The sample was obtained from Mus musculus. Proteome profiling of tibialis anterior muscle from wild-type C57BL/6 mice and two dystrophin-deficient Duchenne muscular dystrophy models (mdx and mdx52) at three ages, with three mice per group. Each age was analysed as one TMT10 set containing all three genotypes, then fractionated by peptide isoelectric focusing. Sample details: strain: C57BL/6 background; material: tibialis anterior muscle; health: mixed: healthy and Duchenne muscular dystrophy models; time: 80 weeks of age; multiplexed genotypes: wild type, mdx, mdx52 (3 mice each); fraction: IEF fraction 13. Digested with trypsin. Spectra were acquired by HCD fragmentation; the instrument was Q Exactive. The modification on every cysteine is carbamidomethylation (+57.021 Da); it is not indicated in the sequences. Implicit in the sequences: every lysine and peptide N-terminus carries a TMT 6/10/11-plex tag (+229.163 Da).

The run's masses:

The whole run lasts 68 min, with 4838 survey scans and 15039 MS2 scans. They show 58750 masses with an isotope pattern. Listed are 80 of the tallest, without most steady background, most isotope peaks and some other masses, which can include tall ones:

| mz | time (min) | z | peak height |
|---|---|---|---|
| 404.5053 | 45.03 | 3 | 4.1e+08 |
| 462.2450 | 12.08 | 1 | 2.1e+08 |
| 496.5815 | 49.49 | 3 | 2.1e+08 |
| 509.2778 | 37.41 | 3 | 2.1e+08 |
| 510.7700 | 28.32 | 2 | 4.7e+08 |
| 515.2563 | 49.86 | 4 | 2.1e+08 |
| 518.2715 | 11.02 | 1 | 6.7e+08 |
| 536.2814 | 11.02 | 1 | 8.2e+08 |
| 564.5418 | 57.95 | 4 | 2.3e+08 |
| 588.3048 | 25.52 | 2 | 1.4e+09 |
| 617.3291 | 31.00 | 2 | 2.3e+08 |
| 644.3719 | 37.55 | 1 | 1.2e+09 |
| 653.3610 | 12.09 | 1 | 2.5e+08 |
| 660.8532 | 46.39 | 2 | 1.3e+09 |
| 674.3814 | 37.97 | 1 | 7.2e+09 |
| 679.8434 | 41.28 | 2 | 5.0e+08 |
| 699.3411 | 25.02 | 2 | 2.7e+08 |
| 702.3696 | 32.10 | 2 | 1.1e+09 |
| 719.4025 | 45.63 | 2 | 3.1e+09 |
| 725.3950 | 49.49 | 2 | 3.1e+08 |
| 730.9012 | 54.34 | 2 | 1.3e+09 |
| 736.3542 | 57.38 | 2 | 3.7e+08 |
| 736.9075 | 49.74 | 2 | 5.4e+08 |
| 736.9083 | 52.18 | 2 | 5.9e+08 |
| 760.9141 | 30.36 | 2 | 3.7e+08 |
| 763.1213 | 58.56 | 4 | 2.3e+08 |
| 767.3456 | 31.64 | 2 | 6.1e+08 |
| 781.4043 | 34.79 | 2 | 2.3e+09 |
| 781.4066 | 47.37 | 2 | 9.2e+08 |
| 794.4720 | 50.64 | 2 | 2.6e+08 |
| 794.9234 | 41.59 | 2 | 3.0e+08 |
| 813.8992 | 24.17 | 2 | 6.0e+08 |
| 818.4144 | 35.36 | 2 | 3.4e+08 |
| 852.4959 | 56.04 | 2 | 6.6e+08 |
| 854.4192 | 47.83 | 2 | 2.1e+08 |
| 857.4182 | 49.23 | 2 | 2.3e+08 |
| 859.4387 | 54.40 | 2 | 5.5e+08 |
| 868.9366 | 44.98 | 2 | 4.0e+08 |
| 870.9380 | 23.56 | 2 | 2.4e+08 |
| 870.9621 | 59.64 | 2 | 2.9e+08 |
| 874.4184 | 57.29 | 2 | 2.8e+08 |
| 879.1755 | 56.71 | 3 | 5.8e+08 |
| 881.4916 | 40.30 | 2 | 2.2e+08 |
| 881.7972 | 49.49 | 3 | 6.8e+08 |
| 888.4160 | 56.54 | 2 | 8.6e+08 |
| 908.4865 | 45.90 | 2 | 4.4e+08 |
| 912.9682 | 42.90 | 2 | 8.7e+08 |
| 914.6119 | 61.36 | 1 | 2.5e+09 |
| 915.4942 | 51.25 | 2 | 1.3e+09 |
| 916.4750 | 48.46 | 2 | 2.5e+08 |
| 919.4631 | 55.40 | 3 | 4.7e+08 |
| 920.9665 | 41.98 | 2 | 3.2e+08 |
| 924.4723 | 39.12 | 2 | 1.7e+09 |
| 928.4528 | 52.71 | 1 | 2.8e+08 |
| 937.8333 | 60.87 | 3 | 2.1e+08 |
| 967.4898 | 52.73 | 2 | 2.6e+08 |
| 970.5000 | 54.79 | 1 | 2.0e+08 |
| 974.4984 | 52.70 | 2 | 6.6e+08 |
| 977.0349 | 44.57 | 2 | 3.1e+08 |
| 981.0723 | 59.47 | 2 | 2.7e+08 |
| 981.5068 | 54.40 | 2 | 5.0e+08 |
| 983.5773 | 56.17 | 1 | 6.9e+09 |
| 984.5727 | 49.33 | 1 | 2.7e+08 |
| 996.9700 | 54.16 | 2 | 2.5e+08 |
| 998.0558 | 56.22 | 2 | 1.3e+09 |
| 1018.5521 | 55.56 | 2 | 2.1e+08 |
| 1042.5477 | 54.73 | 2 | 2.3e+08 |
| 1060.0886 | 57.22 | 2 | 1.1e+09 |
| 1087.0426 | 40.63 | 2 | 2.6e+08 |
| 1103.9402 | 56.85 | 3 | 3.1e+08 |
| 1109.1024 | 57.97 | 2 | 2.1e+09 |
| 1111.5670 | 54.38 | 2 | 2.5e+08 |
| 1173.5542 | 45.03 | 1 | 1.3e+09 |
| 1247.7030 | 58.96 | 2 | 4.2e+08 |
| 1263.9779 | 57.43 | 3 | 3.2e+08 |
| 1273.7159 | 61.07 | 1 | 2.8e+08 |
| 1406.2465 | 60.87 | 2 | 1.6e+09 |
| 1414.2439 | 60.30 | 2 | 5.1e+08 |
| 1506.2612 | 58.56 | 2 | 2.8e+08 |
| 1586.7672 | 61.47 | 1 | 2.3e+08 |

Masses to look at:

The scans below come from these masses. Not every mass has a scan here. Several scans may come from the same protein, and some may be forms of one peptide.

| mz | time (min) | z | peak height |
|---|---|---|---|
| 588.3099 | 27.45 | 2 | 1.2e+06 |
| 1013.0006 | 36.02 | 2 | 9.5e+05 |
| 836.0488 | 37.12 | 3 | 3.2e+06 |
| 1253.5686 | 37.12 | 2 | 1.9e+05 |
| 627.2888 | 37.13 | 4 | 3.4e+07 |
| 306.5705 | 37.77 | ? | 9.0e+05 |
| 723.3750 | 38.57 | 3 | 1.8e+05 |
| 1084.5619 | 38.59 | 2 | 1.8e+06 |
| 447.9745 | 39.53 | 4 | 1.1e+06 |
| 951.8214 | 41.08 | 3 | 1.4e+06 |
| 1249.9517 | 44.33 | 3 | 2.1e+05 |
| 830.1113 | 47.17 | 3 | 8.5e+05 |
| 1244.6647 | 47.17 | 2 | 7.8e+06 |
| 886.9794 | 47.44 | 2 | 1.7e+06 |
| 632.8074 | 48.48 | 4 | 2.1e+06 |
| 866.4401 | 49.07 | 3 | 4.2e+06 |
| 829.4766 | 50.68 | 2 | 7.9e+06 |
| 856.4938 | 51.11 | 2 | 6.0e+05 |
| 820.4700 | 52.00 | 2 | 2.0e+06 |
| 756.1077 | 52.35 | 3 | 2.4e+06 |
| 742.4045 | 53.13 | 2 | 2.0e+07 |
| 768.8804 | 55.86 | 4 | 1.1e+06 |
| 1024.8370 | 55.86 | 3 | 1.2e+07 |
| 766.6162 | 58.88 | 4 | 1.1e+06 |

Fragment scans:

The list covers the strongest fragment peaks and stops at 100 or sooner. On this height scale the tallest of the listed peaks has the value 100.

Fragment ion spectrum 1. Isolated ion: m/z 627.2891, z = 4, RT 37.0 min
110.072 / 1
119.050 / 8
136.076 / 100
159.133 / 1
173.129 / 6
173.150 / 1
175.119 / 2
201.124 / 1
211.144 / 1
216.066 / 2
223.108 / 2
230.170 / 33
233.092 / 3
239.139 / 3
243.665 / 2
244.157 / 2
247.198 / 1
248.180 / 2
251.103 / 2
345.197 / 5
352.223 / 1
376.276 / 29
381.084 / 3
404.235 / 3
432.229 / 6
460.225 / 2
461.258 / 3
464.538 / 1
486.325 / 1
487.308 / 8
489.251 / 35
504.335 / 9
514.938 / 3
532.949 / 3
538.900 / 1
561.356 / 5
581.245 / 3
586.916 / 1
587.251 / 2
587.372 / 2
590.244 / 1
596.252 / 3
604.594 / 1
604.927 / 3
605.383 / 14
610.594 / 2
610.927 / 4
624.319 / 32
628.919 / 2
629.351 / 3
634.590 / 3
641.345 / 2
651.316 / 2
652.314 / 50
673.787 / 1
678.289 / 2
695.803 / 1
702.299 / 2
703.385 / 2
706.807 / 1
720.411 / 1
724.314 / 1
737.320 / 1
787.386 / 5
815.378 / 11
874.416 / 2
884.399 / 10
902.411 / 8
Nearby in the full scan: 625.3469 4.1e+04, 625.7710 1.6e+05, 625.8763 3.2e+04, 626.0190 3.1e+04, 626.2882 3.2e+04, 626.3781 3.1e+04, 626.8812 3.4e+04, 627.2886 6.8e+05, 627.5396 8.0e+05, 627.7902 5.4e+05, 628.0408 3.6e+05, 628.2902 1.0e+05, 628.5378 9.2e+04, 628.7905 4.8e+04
Assigned peaks:
| m/z | ion |
|---|---|
| 136.08 | imm(Y) |
| 652.31 | b(4) |
| 489.25 | b(3) |
| 230.17 | whole tag |
| 624.32 | a(4) |
| 376.28 | y(1) |
| 605.38 | y(3) |
| 815.38 | b(5) |
| 884.40 | b(6)-H2O |
| 504.34 | y(2) |
| 487.31 | y(2)-NH3 |
| 902.41 | b(6) |
| 432.23 | b(2) |
| 173.13 | SL-CO internal |
| 345.20 | b(1) |
| 787.39 | a(5) |
| 233.09 | YS-H2O internal |
| 461.26 | a(3) |
| 404.24 | a(2) |
| 587.25 | y(9)-NH3++ |
| 587.37 | y(3)-H2O |
| 874.42 | a(6) |
| 251.10 | YS internal |
| 223.11 | YS-CO internal |
| 244.16 | y(2)-NH3++ |
| 486.33 | y(2)-H2O |
| 695.80 | y(11)++ |
| 737.32 | y(12)-H2O++ |
| 201.12 | SL internal |
Peptide matches:
1. DSGYYSLTAENSSGSDTQK plus a calcium ion in place of two protons (+37.947 Da), site not determined	good

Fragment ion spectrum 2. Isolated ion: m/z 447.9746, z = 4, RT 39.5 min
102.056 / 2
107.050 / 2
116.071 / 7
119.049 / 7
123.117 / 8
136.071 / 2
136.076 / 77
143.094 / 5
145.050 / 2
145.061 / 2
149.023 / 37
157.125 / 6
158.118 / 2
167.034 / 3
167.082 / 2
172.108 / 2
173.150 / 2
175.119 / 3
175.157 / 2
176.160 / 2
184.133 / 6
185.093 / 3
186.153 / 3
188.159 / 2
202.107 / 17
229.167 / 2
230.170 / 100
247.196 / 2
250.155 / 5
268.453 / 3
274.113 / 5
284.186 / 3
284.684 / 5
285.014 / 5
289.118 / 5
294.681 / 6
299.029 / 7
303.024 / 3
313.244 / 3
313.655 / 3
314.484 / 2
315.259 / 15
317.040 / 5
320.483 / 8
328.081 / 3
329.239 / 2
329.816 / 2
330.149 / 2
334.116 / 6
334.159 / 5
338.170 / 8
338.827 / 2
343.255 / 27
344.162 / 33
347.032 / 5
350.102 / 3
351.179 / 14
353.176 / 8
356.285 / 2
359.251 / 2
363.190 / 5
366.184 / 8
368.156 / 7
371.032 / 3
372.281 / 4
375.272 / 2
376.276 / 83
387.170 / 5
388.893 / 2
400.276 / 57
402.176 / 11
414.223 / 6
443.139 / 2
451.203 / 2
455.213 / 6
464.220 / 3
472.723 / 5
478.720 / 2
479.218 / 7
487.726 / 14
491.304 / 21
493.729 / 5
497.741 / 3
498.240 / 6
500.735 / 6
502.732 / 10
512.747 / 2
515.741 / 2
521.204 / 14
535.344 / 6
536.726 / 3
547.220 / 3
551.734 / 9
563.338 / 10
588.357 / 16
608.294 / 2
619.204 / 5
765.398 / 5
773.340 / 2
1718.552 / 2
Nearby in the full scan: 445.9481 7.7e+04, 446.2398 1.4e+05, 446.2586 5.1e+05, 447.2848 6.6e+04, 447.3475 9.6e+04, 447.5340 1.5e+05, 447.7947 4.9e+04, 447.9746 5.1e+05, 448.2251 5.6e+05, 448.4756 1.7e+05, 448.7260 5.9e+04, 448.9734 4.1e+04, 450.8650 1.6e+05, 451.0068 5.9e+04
Assigned peaks:
| m/z | ion |
|---|---|
| 230.17 | whole tag |
| 376.28 | y(1) |
| 136.08 | imm(Y) |
| 400.28 | b(2) |
| 343.26 | b(1) |
| 491.30 | y(2) |
| 588.36 | y(3) |
| 315.26 | a(1) |
| 563.34 | b(3) |
| 455.21 | y(6)-H2O++ |
| 535.34 | a(3) |
| 294.68 | y(3)++ |
| 765.40 | b(5) |
| 372.28 | a(2) |
| 464.22 | y(6)++ |
| 350.10 | D[Cation:Ca]VP internal |
| 512.75 | y(7)++ |
| 359.25 | y(1)-NH3 |
Peptide matches:
1. IGYSDPSDVPDK plus a calcium ion in place of two protons (+37.947 Da), site not determined	good

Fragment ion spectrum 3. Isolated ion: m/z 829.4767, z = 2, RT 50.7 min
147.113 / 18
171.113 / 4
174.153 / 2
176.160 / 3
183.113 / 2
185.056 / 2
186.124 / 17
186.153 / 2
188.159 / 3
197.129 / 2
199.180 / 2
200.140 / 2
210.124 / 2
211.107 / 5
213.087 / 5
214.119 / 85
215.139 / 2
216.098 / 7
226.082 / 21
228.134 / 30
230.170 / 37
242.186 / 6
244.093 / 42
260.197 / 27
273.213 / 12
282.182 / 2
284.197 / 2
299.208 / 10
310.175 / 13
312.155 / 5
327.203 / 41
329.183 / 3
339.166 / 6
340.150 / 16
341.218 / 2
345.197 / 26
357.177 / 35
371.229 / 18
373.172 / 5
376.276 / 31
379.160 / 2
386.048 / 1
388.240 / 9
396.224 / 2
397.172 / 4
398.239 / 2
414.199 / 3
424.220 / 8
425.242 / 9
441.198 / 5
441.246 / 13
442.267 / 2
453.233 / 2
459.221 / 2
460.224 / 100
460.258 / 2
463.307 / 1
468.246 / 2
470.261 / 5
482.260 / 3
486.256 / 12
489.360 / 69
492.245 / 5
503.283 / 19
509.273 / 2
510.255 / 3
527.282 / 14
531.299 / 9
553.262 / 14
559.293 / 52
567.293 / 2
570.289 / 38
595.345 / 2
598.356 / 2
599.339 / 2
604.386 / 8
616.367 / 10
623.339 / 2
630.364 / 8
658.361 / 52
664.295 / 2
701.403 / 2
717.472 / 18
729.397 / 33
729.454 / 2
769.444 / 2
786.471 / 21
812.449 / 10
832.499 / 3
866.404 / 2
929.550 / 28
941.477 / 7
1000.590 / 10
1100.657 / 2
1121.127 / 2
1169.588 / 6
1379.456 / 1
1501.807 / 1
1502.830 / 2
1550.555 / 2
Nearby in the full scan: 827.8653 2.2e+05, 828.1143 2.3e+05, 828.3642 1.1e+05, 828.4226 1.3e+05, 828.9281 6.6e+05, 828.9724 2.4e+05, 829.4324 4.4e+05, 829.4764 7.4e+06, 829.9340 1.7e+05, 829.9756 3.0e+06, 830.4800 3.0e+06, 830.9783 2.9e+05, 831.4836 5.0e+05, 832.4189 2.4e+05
Assigned peaks:
| m/z | ion |
|---|---|
| 460.22 | b(2) |
| 489.36 | y(2) |
| 559.29 | b(3) |
| 658.36 | b(4) |
| 230.17 | whole tag |
| 729.40 | b(5) |
| 376.28 | y(1) |
| 929.55 | y(6) |
| 345.20 | b(1) |
| 717.47 | y(4) |
| 1000.59 | y(7) |
| 531.30 | a(3) |
| 630.36 | a(4) |
| 604.39 | y(3) |
| 941.48 | b(7) |
| 1169.59 | b(9) |
| 441.20 | PDLD internal |
| 832.50 | y(5) |
| 701.40 | a(5) |
Peptide matches:
1. DDVVAPDLDLK	firm

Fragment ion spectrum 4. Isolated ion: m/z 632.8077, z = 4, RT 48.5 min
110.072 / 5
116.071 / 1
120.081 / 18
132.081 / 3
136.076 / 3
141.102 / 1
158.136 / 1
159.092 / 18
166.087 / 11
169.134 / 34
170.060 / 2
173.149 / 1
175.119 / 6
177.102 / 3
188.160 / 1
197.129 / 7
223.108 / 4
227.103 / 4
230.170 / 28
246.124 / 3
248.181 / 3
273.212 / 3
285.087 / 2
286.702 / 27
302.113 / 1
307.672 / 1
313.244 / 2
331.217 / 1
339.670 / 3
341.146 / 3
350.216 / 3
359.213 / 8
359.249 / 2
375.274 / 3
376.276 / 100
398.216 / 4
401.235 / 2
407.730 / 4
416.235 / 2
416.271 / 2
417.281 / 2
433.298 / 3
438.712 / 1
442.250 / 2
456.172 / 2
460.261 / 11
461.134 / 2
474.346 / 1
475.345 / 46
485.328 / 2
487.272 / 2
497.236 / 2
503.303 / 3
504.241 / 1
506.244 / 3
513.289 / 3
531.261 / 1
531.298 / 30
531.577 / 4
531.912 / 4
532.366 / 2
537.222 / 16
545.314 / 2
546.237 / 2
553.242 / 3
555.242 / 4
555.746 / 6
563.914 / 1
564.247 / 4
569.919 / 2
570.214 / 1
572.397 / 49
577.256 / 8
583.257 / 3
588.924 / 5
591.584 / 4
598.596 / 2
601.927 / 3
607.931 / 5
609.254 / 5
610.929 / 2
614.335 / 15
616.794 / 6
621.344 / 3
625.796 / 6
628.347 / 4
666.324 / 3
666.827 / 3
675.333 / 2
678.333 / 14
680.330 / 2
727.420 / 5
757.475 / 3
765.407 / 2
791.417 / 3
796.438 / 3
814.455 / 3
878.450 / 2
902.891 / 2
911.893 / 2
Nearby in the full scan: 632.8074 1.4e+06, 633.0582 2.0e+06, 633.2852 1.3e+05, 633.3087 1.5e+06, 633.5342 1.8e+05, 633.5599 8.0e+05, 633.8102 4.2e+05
Assigned peaks:
| m/z | ion |
|---|---|
| 376.28 | y(1) |
| 572.40 | y(3) |
| 475.35 | y(2) |
| 169.13 | VP-CO internal |
| 531.30 | b(3) |
| 230.17 | whole tag |
| 286.70 | y(3)++ |
| 159.09 | imm(W) |
| 614.34 | b(4)-CH4SO |
| 678.33 | b(4) |
| 460.26 | b(2) |
| 359.21 | b(1) |
| 197.13 | VP internal |
| 616.79 | y(10)-H2O++ |
| 625.80 | y(10)++ |
| 727.42 | b(5)-CH4SO |
| 227.10 | PE internal |
| 791.42 | b(5) |
| 503.30 | a(3) |
| 814.46 | b(6)-CH4SO |
| 757.48 | y(6) |
| 513.29 | b(3)-H2O |
| 666.83 | y(11)-H2O++ iso1 |
| 666.32 | y(11)-H2O++ |
| 341.15 | PEN internal |
| 675.33 | y(11)++ |
| 878.45 | b(6) |
| 442.25 | b(2)-H2O |
| 359.25 | y(1)-NH3 |
| 331.22 | a(1) |
| 504.24 | y(8)-NH3++ |
| 302.11 | WD internal |
Peptide matches:
1. ETAM[Oxidation]LSWDVPENDGGAPVK plus a calcium ion in place of two protons (+37.947 Da), site not determined	good

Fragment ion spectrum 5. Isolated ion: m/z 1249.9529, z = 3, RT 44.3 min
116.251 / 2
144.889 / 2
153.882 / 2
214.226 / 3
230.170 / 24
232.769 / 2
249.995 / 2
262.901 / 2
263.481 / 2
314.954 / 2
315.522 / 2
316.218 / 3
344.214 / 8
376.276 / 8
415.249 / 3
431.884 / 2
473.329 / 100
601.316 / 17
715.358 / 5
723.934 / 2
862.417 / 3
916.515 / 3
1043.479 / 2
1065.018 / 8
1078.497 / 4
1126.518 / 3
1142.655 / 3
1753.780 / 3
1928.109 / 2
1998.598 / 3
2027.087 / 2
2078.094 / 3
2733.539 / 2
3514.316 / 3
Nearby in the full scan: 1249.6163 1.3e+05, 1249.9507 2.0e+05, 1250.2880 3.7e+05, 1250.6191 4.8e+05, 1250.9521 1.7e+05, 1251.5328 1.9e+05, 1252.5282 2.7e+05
Assigned peaks:
| m/z | ion |
|---|---|
| 473.33 | y(2) |
| 230.17 | whole tag |
| 601.32 | b(4) |
| 344.21 | b(1) |
| 376.28 | y(1) |
| 715.36 | b(5) |
| 1078.50 | b(8) |
| 316.22 | a(1) |
| 415.25 | b(2) |
Peptide matches:
1. NAADNFSEPSESSGAITARDEIDAPNASLDPK	good

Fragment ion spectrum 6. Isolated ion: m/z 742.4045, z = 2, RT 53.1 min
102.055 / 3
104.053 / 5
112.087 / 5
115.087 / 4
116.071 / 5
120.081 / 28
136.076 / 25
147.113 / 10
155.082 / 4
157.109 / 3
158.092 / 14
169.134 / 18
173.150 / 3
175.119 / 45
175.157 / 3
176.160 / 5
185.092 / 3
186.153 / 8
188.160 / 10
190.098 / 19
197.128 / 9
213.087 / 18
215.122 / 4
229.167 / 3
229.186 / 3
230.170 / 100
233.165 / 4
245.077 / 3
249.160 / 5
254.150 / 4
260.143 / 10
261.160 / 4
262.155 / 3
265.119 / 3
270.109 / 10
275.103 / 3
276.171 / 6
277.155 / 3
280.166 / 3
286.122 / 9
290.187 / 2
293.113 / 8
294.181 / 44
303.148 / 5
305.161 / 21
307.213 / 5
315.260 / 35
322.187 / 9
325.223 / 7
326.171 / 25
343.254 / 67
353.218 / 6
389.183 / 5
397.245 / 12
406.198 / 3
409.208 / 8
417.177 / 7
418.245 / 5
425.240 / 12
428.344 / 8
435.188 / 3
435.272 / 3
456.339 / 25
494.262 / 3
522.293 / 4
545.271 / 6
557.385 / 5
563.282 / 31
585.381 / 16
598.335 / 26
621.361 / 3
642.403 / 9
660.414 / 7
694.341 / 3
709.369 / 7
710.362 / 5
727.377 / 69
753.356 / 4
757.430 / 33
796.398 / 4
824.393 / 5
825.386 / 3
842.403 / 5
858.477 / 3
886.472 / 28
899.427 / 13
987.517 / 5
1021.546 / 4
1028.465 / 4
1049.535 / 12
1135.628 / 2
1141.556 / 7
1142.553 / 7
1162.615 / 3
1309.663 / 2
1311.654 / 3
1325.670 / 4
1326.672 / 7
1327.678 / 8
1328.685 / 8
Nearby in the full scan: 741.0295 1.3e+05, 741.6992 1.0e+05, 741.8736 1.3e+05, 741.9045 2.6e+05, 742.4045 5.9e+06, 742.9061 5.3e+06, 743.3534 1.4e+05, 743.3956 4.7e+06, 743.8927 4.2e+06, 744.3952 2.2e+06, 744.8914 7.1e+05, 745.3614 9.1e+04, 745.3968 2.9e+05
Assigned peaks:
| m/z | ion |
|---|---|
| 230.17 | whole tag |
| 727.38 | y(5) |
| 343.25 | b(1) |
| 175.12 | y(1) |
| 315.26 | a(1) |
| 757.43 | b(5) |
| 886.47 | b(6) |
| 120.08 | imm(F) |
| 598.34 | y(4) |
| 456.34 | b(2) |
| 136.08 | imm(Y) |
| 305.16 | y(2)-NH3 |
| 585.38 | b(3) |
| 158.09 | y(1)-NH3 |
| 899.43 | y(7) |
| 1049.54 | b(7) |
| 322.19 | y(2) |
| 642.40 | b(4) |
| 293.11 | EY internal |
| 428.34 | a(2) |
| 709.37 | y(5)-H2O |
| 1142.55 | y(9) iso1 |
| 1141.56 | y(9) |
| 557.39 | a(3) |
| 842.40 | y(6) |
| 824.39 | y(6)-H2O |
| 112.09 | imm(R-NH3) |
| 249.16 | YI-CO internal |
| 418.25 | y(3)-NH3 |
| 1028.47 | y(8) |
| 1021.55 | a(7) |
| 261.16 | IF internal |
| 233.17 | IF-CO internal |
| 277.16 | YI internal |
| 1162.62 | b(8) |
| 435.27 | y(3) |
| 245.08 | N[Deamidated]E internal |
| 858.48 | a(6) |
| 265.12 | EY-CO internal |
| 275.10 | EY-H2O internal |
| 157.11 | y(1)-H2O |
| 406.20 | EYI internal |
| 102.06 | imm(E) |
Peptide matches:
1. LIEGN[Deamidated]EYIFR	tentative
2. LLEGN[Deamidated]EYIFR	tentative

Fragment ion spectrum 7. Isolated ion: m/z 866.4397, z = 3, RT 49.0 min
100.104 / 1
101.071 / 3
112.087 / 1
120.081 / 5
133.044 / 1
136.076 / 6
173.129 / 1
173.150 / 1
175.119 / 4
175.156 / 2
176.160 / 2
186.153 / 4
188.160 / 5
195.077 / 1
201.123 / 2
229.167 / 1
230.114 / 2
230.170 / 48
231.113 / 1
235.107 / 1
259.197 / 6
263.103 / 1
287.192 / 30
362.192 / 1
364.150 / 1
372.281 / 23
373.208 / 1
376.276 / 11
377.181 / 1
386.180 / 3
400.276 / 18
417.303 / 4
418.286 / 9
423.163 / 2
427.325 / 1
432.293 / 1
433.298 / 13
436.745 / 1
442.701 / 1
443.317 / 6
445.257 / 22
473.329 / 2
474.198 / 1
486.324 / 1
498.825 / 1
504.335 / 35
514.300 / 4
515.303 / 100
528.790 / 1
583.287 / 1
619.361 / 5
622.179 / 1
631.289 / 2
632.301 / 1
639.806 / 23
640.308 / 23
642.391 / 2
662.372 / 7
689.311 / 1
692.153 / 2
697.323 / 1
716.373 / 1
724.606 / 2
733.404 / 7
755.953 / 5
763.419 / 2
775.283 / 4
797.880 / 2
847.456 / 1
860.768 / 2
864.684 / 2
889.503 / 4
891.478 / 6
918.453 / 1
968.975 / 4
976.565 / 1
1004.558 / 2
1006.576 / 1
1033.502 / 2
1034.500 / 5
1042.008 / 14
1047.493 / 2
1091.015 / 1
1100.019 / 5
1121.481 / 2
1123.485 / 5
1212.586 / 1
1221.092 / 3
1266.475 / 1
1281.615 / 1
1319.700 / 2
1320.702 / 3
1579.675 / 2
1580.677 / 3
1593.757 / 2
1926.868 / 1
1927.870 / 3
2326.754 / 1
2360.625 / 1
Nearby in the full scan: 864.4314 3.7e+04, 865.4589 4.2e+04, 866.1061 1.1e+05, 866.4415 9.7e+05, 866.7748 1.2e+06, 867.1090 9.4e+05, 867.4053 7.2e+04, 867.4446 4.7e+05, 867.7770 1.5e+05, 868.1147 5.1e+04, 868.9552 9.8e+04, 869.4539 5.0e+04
Assigned peaks:
| m/z | ion |
|---|---|
| 515.30 | b(3) |
| 230.17 | whole tag |
| 504.34 | y(3) |
| 287.19 | b(1) |
| 640.31 | y(9)++ iso1 |
| 372.28 | a(2) |
| 639.81 | y(9)++ |
| 445.26 | y(6)++ |
| 400.28 | b(2) |
| 1042.01 | y(16)++ |
| 433.30 | y(2) |
| 376.28 | y(1) |
| 662.37 | b(4) |
| 733.40 | y(5) |
| 259.20 | a(1) |
| 891.48 | b(6) |
| 120.08 | imm(F) |
| 619.36 | y(4) |
| 889.50 | y(6) |
| 101.07 | imm(Q) |
| 1320.70 | b(10) iso1 |
| 386.18 | DRN internal |
| 1047.49 | b(16)++ |
| 1319.70 | b(10) |
| 763.42 | b(5) |
| 631.29 | y(9)-NH3++ |
| 230.11 | TQ internal |
| 201.12 | LS internal |
| 1033.50 | y(16)-NH3++ |
| 860.77 | precursor-NH3+++ |
| 1004.56 | b(7) |
| 697.32 | y(10)++ |
| 364.15 | N[Deamidated]FT internal |
| 1091.02 | y(17)-NH3++ |
| 173.13 | LS-CO internal |
| 486.32 | y(3)-H2O |
| 235.11 | N[Deamidated]F-CO internal |
| 377.18 | FTQ internal |
| 133.04 | imm(C(cam)) |
| 263.10 | N[Deamidated]F internal |
| 976.57 | a(7) |
| 436.75 | y(6)-NH3++ |
| 112.09 | imm(R-NH3) |
| 716.37 | y(5)-NH3 |
Peptide matches:
1. GIN[Deamidated]FTQLSIDNCDRNDAGK	firm

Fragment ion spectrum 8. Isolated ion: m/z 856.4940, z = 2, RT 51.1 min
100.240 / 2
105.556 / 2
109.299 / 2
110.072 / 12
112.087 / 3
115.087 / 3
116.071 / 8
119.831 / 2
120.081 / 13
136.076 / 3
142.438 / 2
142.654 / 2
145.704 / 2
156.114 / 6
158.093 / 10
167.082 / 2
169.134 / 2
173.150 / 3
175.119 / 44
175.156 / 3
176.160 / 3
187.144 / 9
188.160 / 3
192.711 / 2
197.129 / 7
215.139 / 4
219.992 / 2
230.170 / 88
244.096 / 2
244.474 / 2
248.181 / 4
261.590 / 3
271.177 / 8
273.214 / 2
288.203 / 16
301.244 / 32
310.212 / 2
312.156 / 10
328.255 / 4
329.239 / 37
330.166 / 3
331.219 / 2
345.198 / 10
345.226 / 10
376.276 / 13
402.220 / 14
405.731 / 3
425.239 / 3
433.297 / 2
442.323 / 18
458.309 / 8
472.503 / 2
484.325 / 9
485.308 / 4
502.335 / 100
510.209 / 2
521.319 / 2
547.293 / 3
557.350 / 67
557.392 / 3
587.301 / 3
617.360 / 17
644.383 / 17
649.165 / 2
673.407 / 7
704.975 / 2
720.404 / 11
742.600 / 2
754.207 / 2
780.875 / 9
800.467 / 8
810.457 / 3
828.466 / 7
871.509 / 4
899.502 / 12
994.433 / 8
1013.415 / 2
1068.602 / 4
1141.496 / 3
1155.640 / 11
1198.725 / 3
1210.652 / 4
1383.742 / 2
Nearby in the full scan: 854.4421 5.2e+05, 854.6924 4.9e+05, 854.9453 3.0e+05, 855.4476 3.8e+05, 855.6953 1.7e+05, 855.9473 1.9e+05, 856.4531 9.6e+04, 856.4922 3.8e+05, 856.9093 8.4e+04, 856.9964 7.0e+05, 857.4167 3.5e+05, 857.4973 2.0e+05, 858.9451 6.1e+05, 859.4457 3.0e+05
Assigned peaks:
| m/z | ion |
|---|---|
| 502.34 | y(4) |
| 230.17 | whole tag |
| 557.35 | b(3) |
| 175.12 | y(1) |
| 329.24 | b(1) |
| 301.24 | a(1) |
| 442.32 | b(2) |
| 617.36 | y(5) |
| 644.38 | b(4) |
| 288.20 | y(2) |
| 899.50 | b(7) |
| 1155.64 | y(11) |
| 158.09 | y(1)-NH3 |
| 312.16 | PVN[Deamidated] internal |
| 187.14 | LT-CO internal |
| 484.33 | y(4)-H2O |
| 800.47 | a(6) |
| 271.18 | y(2)-NH3 |
| 197.13 | PV internal |
| 828.47 | b(6) |
| 871.51 | a(7) |
| 1068.60 | y(10) |
| 1210.65 | b(10) |
| 485.31 | y(4)-NH3 |
| 215.14 | LT internal |
| 112.09 | imm(R-NH3) |
| 425.24 | PVN[Deamidated]L internal |
| 330.17 | N[Deamidated]LT internal |
| 810.46 | b(6)-H2O |
| 1383.74 | y(13) |
| 169.13 | PV-CO internal |
Peptide matches:
1. VLDSPSAPVN[Deamidated]LTIR	firm

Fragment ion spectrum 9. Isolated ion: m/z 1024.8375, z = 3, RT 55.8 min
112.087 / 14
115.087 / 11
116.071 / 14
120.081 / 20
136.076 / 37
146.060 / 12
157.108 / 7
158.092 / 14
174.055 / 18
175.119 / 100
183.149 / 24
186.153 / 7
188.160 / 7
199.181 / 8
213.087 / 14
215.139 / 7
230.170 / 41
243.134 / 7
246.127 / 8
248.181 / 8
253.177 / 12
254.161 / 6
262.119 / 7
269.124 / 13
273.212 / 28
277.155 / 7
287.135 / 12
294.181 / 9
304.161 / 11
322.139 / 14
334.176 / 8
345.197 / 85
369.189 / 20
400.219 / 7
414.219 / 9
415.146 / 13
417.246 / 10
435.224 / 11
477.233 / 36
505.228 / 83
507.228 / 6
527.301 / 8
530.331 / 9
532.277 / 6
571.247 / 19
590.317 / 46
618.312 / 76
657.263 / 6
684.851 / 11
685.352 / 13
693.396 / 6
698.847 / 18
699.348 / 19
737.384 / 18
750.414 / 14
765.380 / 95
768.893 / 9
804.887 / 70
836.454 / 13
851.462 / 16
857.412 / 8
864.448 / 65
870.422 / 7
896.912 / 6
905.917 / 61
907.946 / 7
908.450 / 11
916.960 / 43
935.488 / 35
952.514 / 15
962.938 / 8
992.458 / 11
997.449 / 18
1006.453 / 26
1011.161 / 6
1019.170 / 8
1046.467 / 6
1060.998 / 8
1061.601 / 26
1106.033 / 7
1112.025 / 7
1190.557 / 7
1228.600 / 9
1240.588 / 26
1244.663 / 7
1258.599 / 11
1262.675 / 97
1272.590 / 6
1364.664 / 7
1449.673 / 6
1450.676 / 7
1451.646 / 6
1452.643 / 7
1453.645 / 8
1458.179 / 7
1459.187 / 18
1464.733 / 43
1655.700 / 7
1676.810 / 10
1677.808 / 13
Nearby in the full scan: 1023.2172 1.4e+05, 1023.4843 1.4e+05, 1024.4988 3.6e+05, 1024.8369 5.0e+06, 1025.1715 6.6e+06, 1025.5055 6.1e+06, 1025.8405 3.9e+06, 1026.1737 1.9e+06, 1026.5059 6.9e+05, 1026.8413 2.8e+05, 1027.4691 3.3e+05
Assigned peaks:
| m/z | ion |
|---|---|
| 175.12 | y(1) |
| 1262.68 | y(12) |
| 765.38 | b(4) |
| 345.20 | b(1) |
| 505.23 | b(2) |
| 618.31 | b(3) |
| 804.89 | b(11)++ |
| 864.45 | b(5) |
| 905.92 | b(13)++ |
| 590.32 | a(3) |
| 916.96 | y(17)++ |
| 1464.73 | y(14) |
| 230.17 | whole tag |
| 136.08 | imm(Y) |
| 477.23 | a(2) |
| 935.49 | b(6) |
| 1006.45 | b(16)++ |
| 1061.60 | y(9) |
| 1240.59 | b(8) |
| 120.08 | imm(F) |
| 369.19 | DRP internal |
| 699.35 | b(9)++ iso1 |
| 997.45 | b(16)-H2O++ |
| 698.85 | b(9)++ |
| 737.38 | a(4) |
| 851.46 | y(7) |
| 112.09 | imm(R-NH3) |
| 158.09 | y(1)-NH3 |
| 213.09 | PD internal |
| 750.41 | y(6) |
| 322.14 | TGY internal |
| 1677.81 | y(16) iso1 |
| 836.45 | a(5) |
| 415.15 | PDSD internal |
| 287.14 | y(2)-NH3 |
| 304.16 | y(2) |
| 435.22 | ITGY internal |
| 908.45 | y(17)-NH3++ |
| 1676.81 | y(16) |
| 417.25 | y(3) |
| 530.33 | y(4) |
| 334.18 | GYL internal |
| 1061.00 | y(19)-NH3++ |
| 962.94 | b(15)++ |
| 1364.66 | y(24)++ |
| 243.13 | IE internal |
| 1190.56 | b(20)++ |
| 157.11 | y(1)-H2O |
| 1244.66 | y(12)-H2O |
| 215.14 | IT internal |
| 277.16 | YL internal |
| 400.22 | y(3)-NH3 |
| 262.12 | AW[Trp->Kynurenin] internal |
| 896.91 | b(13)-H2O++ |
| 254.16 | RP internal |
| 532.28 | PITGY internal |
| 693.40 | y(5) |
| 1046.47 | b(17)-NH3++ |
Peptide matches:
1. DCIFVAW[Trp->Kynurenin]DRPDSDGGSPITGYLIER	good

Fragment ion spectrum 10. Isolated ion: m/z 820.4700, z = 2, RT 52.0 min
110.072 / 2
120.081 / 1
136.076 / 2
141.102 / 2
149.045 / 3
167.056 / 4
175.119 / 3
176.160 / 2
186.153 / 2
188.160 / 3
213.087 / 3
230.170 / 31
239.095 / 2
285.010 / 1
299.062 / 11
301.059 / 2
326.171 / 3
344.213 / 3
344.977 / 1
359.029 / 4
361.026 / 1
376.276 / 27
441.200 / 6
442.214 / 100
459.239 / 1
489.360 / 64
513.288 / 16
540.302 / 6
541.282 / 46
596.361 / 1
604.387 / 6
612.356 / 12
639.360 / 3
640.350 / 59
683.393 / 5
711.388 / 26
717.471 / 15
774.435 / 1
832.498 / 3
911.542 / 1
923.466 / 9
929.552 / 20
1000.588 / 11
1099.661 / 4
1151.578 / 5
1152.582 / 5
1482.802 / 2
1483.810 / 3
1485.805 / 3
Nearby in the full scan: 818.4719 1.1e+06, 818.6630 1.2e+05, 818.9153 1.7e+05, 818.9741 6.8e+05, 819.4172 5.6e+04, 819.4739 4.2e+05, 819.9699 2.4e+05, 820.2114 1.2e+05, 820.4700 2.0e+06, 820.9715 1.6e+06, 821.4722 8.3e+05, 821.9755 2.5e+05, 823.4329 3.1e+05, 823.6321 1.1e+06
Assigned peaks:
| m/z | ion |
|---|---|
| 442.21 | b(2) |
| 489.36 | y(2) |
| 640.35 | b(4) |
| 541.28 | b(3) |
| 230.17 | whole tag |
| 376.28 | y(1) |
| 711.39 | b(5) |
| 929.55 | y(6) |
| 513.29 | a(3) |
| 717.47 | y(4) |
| 612.36 | a(4) |
| 1000.59 | y(7) |
| 923.47 | b(7) |
| 441.20 | PDLD internal |
| 604.39 | y(3) |
| 1152.58 | b(9) iso1 |
| 683.39 | a(5) |
| 1151.58 | b(9) |
| 1099.66 | y(8) |
| 213.09 | PD internal |
| 832.50 | y(5) |
| 326.17 | PDL internal |
| 911.54 | y(6)-H2O |
Peptide matches:
1. D[Dehydrated]DVVAPDLDLK	tentative
2. DD[Dehydrated]VVAPDLDLK	tentative

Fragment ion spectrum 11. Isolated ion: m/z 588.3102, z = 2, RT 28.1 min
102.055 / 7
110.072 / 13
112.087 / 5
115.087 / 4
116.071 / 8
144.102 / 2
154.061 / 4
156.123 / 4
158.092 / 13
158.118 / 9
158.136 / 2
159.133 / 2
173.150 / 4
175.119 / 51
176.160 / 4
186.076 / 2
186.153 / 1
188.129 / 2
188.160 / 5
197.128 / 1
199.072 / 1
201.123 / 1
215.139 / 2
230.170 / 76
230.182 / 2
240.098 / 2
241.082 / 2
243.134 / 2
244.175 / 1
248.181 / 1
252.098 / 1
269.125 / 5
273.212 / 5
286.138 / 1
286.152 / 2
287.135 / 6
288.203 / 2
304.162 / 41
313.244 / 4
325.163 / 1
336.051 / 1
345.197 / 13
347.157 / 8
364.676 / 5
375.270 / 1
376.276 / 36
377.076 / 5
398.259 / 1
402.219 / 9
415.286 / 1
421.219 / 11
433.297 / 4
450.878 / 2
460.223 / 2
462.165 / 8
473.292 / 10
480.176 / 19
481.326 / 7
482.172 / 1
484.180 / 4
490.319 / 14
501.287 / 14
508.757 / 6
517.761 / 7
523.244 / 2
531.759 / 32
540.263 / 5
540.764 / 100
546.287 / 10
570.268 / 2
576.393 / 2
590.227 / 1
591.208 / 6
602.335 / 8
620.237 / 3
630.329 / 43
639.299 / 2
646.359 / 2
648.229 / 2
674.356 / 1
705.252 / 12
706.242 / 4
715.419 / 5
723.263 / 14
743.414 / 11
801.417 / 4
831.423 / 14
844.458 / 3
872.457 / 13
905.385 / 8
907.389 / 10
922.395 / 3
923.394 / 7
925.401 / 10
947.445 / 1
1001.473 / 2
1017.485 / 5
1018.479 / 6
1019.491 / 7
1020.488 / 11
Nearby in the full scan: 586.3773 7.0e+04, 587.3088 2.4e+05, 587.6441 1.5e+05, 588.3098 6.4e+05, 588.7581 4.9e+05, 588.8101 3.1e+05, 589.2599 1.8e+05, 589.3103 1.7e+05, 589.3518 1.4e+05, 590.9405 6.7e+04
Assigned peaks:
| m/z | ion |
|---|---|
| 230.17 | whole tag |
| 175.12 | y(1) |
| 630.33 | b(4) |
| 304.16 | y(2) |
| 831.42 | y(7) |
| 501.29 | b(3) |
| 345.20 | b(1) |
| 158.09 | y(1)-NH3 |
| 872.46 | b(6) |
| 743.41 | b(5) |
| 473.29 | a(3) |
| 546.29 | y(4) |
| 402.22 | b(2) |
| 602.34 | a(4) |
| 102.06 | imm(E) |
| 287.14 | y(2)-NH3 |
| 715.42 | a(5) |
| 112.09 | imm(R-NH3) |
| 844.46 | a(6) |
| 286.15 | y(2)-H2O |
| 286.14 | GVE internal |
Peptide matches:
1. DGVEIEER	firm

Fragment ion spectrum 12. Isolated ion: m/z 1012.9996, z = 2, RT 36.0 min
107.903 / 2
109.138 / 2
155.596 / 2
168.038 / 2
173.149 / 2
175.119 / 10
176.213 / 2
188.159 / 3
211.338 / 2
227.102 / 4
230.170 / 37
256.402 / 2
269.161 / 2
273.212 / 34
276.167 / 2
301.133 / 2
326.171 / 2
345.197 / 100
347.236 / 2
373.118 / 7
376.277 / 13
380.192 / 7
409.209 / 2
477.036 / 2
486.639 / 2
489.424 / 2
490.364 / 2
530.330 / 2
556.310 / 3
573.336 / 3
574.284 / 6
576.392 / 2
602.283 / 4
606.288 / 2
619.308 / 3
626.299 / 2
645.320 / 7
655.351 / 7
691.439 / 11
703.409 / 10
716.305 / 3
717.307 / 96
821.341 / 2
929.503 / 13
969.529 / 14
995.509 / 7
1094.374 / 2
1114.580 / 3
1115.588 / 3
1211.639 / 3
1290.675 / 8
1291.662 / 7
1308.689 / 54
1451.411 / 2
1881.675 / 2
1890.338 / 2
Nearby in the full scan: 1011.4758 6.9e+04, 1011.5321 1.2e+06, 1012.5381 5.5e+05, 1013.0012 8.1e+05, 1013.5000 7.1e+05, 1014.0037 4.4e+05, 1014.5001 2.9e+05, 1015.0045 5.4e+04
Assigned peaks:
| m/z | ion |
|---|---|
| 345.20 | b(1) |
| 717.31 | b(4) |
| 1308.69 | y(12) |
| 230.17 | whole tag |
| 929.50 | y(8) |
| 703.41 | y(6) |
| 175.12 | y(1) |
| 1290.68 | y(12)-H2O |
| 1291.66 | y(12)-NH3 |
| 373.12 | PCD internal |
| 380.19 | PPGQ internal |
| 574.28 | a(3) |
| 602.28 | b(3) |
| 227.10 | PE internal |
| 1115.59 | y(10) iso1 |
| 1211.64 | y(11) |
| 1114.58 | y(10) |
| 326.17 | PEV internal |
| 606.29 | PPGQPE internal |
| 276.17 | y(2) |
Peptide matches:
1. DPCDPPGQPEVTNITR	firm

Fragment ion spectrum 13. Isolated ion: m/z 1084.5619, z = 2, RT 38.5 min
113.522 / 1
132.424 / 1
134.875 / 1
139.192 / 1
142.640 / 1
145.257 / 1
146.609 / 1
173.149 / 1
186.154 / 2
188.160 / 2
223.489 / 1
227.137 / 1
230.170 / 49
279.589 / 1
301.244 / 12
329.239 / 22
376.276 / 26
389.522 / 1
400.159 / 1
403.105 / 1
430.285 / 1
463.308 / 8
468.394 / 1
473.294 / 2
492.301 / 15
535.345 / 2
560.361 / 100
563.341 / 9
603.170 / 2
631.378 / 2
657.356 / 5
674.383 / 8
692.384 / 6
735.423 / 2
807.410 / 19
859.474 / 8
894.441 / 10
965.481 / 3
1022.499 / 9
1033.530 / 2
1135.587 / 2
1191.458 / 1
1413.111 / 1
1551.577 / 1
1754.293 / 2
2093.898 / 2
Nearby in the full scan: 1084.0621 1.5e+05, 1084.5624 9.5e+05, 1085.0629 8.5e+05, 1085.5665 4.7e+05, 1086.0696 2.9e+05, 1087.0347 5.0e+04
Assigned peaks:
| m/z | ion |
|---|---|
| 560.36 | y(3) |
| 230.17 | whole tag |
| 376.28 | y(1) |
| 329.24 | b(1) |
| 807.41 | b(5) |
| 492.30 | b(2) |
| 301.24 | a(1) |
| 894.44 | b(6) |
| 563.34 | b(3) |
| 1022.50 | b(8) |
| 859.47 | y(6) |
| 463.31 | y(2) |
| 692.38 | b(4) |
| 965.48 | b(7) |
| 535.35 | a(3) |
| 1135.59 | b(9) |
| 1033.53 | y(8) |
Peptide matches:
1. VYAEN[Deamidated]SAGLSSPSDPSK	firm

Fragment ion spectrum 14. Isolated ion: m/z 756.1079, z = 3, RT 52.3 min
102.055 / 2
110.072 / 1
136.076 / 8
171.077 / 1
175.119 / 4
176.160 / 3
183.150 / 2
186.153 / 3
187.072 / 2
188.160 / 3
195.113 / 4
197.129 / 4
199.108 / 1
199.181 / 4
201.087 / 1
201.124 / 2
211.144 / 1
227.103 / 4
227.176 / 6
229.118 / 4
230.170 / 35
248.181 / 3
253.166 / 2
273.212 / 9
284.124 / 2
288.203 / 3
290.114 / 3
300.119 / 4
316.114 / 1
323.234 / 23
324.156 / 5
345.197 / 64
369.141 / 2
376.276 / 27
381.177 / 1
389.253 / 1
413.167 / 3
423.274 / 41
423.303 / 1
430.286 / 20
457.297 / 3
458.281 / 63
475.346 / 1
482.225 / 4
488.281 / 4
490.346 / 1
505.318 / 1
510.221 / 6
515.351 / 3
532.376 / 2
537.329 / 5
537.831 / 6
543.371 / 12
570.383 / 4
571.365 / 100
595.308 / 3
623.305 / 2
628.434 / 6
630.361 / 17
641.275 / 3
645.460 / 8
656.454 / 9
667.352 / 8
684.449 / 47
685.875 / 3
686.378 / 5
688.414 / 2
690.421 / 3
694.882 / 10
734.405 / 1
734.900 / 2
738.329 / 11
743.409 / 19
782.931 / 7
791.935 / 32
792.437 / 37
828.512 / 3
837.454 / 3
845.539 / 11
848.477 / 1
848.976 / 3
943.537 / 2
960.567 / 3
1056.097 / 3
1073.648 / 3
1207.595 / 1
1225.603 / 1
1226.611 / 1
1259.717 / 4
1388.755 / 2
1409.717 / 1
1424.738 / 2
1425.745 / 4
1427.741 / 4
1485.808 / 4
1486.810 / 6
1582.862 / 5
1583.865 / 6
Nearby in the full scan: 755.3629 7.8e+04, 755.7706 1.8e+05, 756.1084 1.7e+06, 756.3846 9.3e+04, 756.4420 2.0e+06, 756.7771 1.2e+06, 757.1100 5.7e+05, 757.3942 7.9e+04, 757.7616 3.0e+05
Assigned peaks:
| m/z | ion |
|---|---|
| 571.37 | b(3) |
| 345.20 | b(1) |
| 458.28 | b(2) |
| 684.45 | b(4) |
| 423.27 | y(5)++ |
| 792.44 | y(12)++ iso1 |
| 230.17 | whole tag |
| 791.94 | y(12)++ |
| 376.28 | y(1) |
| 323.23 | y(3)++ |
| 430.29 | a(2) |
| 743.41 | y(11)++ |
| 630.36 | y(9)++ |
| 543.37 | a(3) |
| 845.54 | y(5) |
| 694.88 | y(10)++ |
| 656.45 | a(4) |
| 645.46 | y(3) |
| 782.93 | y(12)-H2O++ |
| 510.22 | PPEGE internal |
| 227.18 | IL internal |
| 537.83 | y(7)++ iso1 |
| 1583.87 | y(12) iso1 |
| 628.43 | y(3)-NH3 |
| 1486.81 | y(11) iso1 |
| 324.16 | PPE internal |
| 686.38 | y(10)-H2O++ iso1 |
| 537.33 | y(7)++ |
| 1582.86 | y(12) |
| 199.18 | IL-CO internal |
| 229.12 | LD internal |
| 195.11 | PP internal |
| 1259.72 | y(9) |
| 227.10 | PE internal |
| 1485.81 | y(11) |
| 685.88 | y(10)-H2O++ |
| 515.35 | y(2)-NH3 |
| 413.17 | PEGE internal |
| 960.57 | y(6) |
| 828.51 | y(5)-NH3 |
| 1073.65 | y(7) |
| 641.28 | PEGELD internal |
| 734.90 | y(11)-NH3++ |
| 102.06 | imm(E) |
| 943.54 | y(6)-NH3 |
| 532.38 | y(2) |
| 623.31 | PPEGEL internal |
| 187.07 | EG internal |
| 284.12 | PEG internal |
| 183.15 | IP-CO internal |
| 1388.76 | y(10) |
| 201.12 | LD-CO internal |
| 316.11 | EGE internal |
| 734.41 | y(11)-H2O++ |
| 201.09 | AE internal |
| 848.48 | y(13)++ |
| 199.11 | PE-CO internal |
| 381.18 | PPEG internal |
| 211.14 | IP internal |
Peptide matches:
1. DILIPPEGELDAELRK	firm

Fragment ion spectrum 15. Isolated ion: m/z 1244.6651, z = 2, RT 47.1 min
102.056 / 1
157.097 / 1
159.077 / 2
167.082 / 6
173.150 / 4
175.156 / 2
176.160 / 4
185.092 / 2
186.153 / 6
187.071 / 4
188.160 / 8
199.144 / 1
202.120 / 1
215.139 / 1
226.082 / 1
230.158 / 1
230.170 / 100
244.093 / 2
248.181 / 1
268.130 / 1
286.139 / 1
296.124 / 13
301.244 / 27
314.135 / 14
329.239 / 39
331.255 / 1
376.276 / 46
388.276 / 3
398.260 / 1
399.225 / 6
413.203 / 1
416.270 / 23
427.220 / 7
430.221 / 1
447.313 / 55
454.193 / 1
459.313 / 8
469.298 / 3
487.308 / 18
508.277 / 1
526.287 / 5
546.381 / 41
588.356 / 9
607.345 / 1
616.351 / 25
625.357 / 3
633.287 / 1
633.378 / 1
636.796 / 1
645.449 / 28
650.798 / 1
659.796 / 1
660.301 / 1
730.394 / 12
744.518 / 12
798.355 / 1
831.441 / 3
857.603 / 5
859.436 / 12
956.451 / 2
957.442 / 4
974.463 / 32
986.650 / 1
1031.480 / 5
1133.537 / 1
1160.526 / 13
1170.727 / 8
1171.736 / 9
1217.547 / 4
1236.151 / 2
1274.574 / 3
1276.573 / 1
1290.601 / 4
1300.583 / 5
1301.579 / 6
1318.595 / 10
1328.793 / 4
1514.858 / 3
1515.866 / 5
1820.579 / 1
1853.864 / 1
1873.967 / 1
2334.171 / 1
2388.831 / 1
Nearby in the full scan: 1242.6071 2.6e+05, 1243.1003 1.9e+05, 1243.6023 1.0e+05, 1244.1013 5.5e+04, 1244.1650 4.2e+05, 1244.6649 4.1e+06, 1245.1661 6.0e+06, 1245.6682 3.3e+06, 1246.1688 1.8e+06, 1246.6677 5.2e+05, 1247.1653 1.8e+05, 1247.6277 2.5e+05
Assigned peaks:
| m/z | ion |
|---|---|
| 230.17 | whole tag |
| 447.31 | y(2) |
| 376.28 | y(1) |
| 546.38 | y(3) |
| 329.24 | b(1) |
| 974.46 | b(7) |
| 645.45 | y(4) |
| 301.24 | a(1) |
| 616.35 | b(4) |
| 416.27 | b(2) |
| 487.31 | b(3) |
| 314.14 | PSE internal |
| 296.12 | PSE-H2O internal |
| 1160.53 | b(9) |
| 859.44 | b(6) |
| 744.52 | y(5) |
| 730.39 | b(5) |
| 1318.60 | b(11) |
| 1171.74 | y(9) iso1 |
| 588.36 | a(4) |
| 1170.73 | y(9) |
| 459.31 | a(3) |
| 427.22 | PSEI internal |
| 167.08 | PS-H2O internal |
| 1301.58 | b(11)-NH3 |
| 1300.58 | b(11)-H2O |
| 526.29 | PSEIV internal |
| 857.60 | y(6) |
| 1031.48 | b(8) |
| 1217.55 | b(10) |
| 187.07 | GE internal |
| 957.44 | b(7)-NH3 |
| 1290.60 | a(11) |
| 1328.79 | y(11) |
| 831.44 | a(6) |
| 469.30 | b(3)-H2O |
| 625.36 | PSEIVV internal |
| 388.28 | a(2) |
| 1514.86 | y(13) |
| 185.09 | PS internal |
| 956.45 | b(7)-H2O |
| 244.09 | EN internal |
| 159.08 | SA internal |
| 1236.15 | precursor-NH3++ |
| 157.10 | PS-CO internal |
| 199.14 | VV internal |
| 268.13 | TPS-H2O internal |
| 398.26 | b(2)-H2O |
| 102.06 | imm(E) |
| 226.08 | EN-H2O internal |
| 986.65 | y(7) |
| 286.14 | TPS internal |
Peptide matches:
1. VSAENEN[Deamidated]GEGTPSEIVVVAK	firm

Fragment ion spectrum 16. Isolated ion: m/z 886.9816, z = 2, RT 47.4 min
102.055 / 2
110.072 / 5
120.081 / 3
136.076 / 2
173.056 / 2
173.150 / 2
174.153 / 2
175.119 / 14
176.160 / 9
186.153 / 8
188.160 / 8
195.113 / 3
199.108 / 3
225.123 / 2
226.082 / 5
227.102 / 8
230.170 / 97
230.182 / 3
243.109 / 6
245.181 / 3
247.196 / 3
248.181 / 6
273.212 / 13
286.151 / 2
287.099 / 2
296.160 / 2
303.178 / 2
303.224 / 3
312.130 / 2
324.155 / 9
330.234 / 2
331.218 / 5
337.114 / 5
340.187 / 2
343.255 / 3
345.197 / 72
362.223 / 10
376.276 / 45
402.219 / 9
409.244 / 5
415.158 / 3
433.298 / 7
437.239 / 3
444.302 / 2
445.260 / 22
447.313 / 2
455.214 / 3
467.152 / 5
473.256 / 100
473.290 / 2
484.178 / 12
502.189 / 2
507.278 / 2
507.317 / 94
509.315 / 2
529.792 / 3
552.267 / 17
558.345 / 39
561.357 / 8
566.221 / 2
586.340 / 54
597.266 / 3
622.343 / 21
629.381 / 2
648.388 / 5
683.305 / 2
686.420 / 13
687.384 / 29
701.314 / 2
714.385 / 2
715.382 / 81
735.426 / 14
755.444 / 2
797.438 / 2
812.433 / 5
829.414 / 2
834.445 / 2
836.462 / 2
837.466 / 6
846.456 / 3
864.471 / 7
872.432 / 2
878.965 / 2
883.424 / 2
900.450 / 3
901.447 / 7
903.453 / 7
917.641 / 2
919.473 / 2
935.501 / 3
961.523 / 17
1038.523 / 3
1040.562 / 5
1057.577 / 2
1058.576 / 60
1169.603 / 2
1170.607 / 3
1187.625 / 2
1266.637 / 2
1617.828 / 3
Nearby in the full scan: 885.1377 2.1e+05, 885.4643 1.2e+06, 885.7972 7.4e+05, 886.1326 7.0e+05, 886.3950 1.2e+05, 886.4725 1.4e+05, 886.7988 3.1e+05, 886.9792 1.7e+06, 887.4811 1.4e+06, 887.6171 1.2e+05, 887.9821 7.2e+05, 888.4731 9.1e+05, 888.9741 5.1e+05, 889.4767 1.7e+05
Assigned peaks:
| m/z | ion |
|---|---|
| 473.26 | b(2) |
| 230.17 | whole tag |
| 507.32 | y(2) |
| 715.38 | b(4) |
| 345.20 | b(1) |
| 1058.58 | y(7) |
| 586.34 | b(3) |
| 376.28 | y(1) |
| 558.35 | a(3) |
| 687.38 | a(4) |
| 445.26 | a(2) |
| 622.34 | y(3) |
| 961.52 | y(6) |
| 552.27 | PPEID internal |
| 735.43 | y(4) |
| 324.16 | EPP internal |
| 227.10 | EP internal |
| 864.47 | y(5) |
| 812.43 | b(5) |
| 1040.56 | y(7)-H2O |
| 437.24 | LEPP internal |
| 455.21 | PEID internal |
| 199.11 | EP-CO internal |
| 1170.61 | y(8)-H2O iso1 |
| 529.79 | y(7)++ |
| 846.46 | y(5)-H2O |
| 1038.52 | b(7) |
| 195.11 | PP internal |
| 1266.64 | b(9) |
| 340.19 | LEP internal |
| 1169.60 | y(8)-H2O |
| 683.31 | PPEIDM internal |
| 1187.63 | y(8) |
| 102.06 | imm(E) |
Peptide matches:
1. DQLEPPEIDMK	firm

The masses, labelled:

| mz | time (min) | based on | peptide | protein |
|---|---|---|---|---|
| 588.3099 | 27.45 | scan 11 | DGVEIEER | Ttn |
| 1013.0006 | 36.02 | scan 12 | DPCDPPGQPEVTNITR | Ttn |
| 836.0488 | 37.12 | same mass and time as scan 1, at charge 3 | DSGYYSLTAENSSGSDTQK plus a calcium ion in place of two protons (+37.947 Da), site not determined | Ttn |
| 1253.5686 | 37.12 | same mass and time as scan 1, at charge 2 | DSGYYSLTAENSSGSDTQK + a calcium ion in place of two protons (+37.947 Da) (site open) | Ttn |
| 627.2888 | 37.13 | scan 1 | DSGYYSLTAENSSGSDTQK and a calcium ion in place of two protons (+37.947 Da), position not fixed by the fragments | Ttn |
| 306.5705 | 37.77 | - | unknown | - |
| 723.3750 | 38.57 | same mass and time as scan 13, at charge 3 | VYAEN[Deamidated]SAGLSSPSDPSK | Ttn |
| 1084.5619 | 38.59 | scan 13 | VYAEN[Deamidated]SAGLSSPSDPSK | Ttn |
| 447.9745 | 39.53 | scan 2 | IGYSDPSDVPDK + a calcium ion in place of two protons (+37.947 Da) (site open) | Ttn |
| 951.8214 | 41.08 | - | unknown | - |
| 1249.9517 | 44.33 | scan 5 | NAADNFSEPSESSGAITARDEIDAPNASLDPK | Ttn |
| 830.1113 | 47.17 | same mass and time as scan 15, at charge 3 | VSAENEN[Deamidated]GEGTPSEIVVVAK | Ttn |
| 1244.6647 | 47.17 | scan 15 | VSAENEN[Deamidated]GEGTPSEIVVVAK | Ttn |
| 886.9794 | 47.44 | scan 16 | DQLEPPEIDMK | Ttn |
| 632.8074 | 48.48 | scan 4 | ETAM[Oxidation]LSWDVPENDGGAPVK with a calcium ion in place of two protons (+37.947 Da) (unlocalised) | Ttn |
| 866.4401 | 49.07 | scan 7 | GIN[Deamidated]FTQLSIDNCDRNDAGK | Ttn |
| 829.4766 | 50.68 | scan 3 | DDVVAPDLDLK | Ttn |
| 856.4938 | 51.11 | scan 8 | VLDSPSAPVN[Deamidated]LTIR | Ttn |
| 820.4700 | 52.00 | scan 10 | D[Dehydrated]DVVAPDLDLK (site uncertain) | Ttn |
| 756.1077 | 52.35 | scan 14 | DILIPPEGELDAELRK | Ttn |
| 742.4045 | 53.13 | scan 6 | LIEGN[Deamidated]EYIFR (I or L uncertain) | Ttn |
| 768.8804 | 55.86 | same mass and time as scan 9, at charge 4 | DCIFVAW[Trp->Kynurenin]DRPDSDGGSPITGYLIER | Ttn |
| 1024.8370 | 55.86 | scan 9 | DCIFVAW[Trp->Kynurenin]DRPDSDGGSPITGYLIER | Ttn |
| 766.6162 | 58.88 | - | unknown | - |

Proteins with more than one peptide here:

- Scans 1, 2, 3, 4, 5, 6, 7, 8, 9, 10, 11, 12, 13, 14, 15 and 16: 15 peptides of Titin (Ttn, A2ASS6). These scans cover residues 20149-20158, 20754-20772, 20895-20919, 21459-21470, 21475-21490, 21744-21774, 25863-25881, 26470-26501, 26984-26997, 27472-27487, 27615-27622, 28081-28099, 28258-28268 and 29620-29636 of its 35213 residues.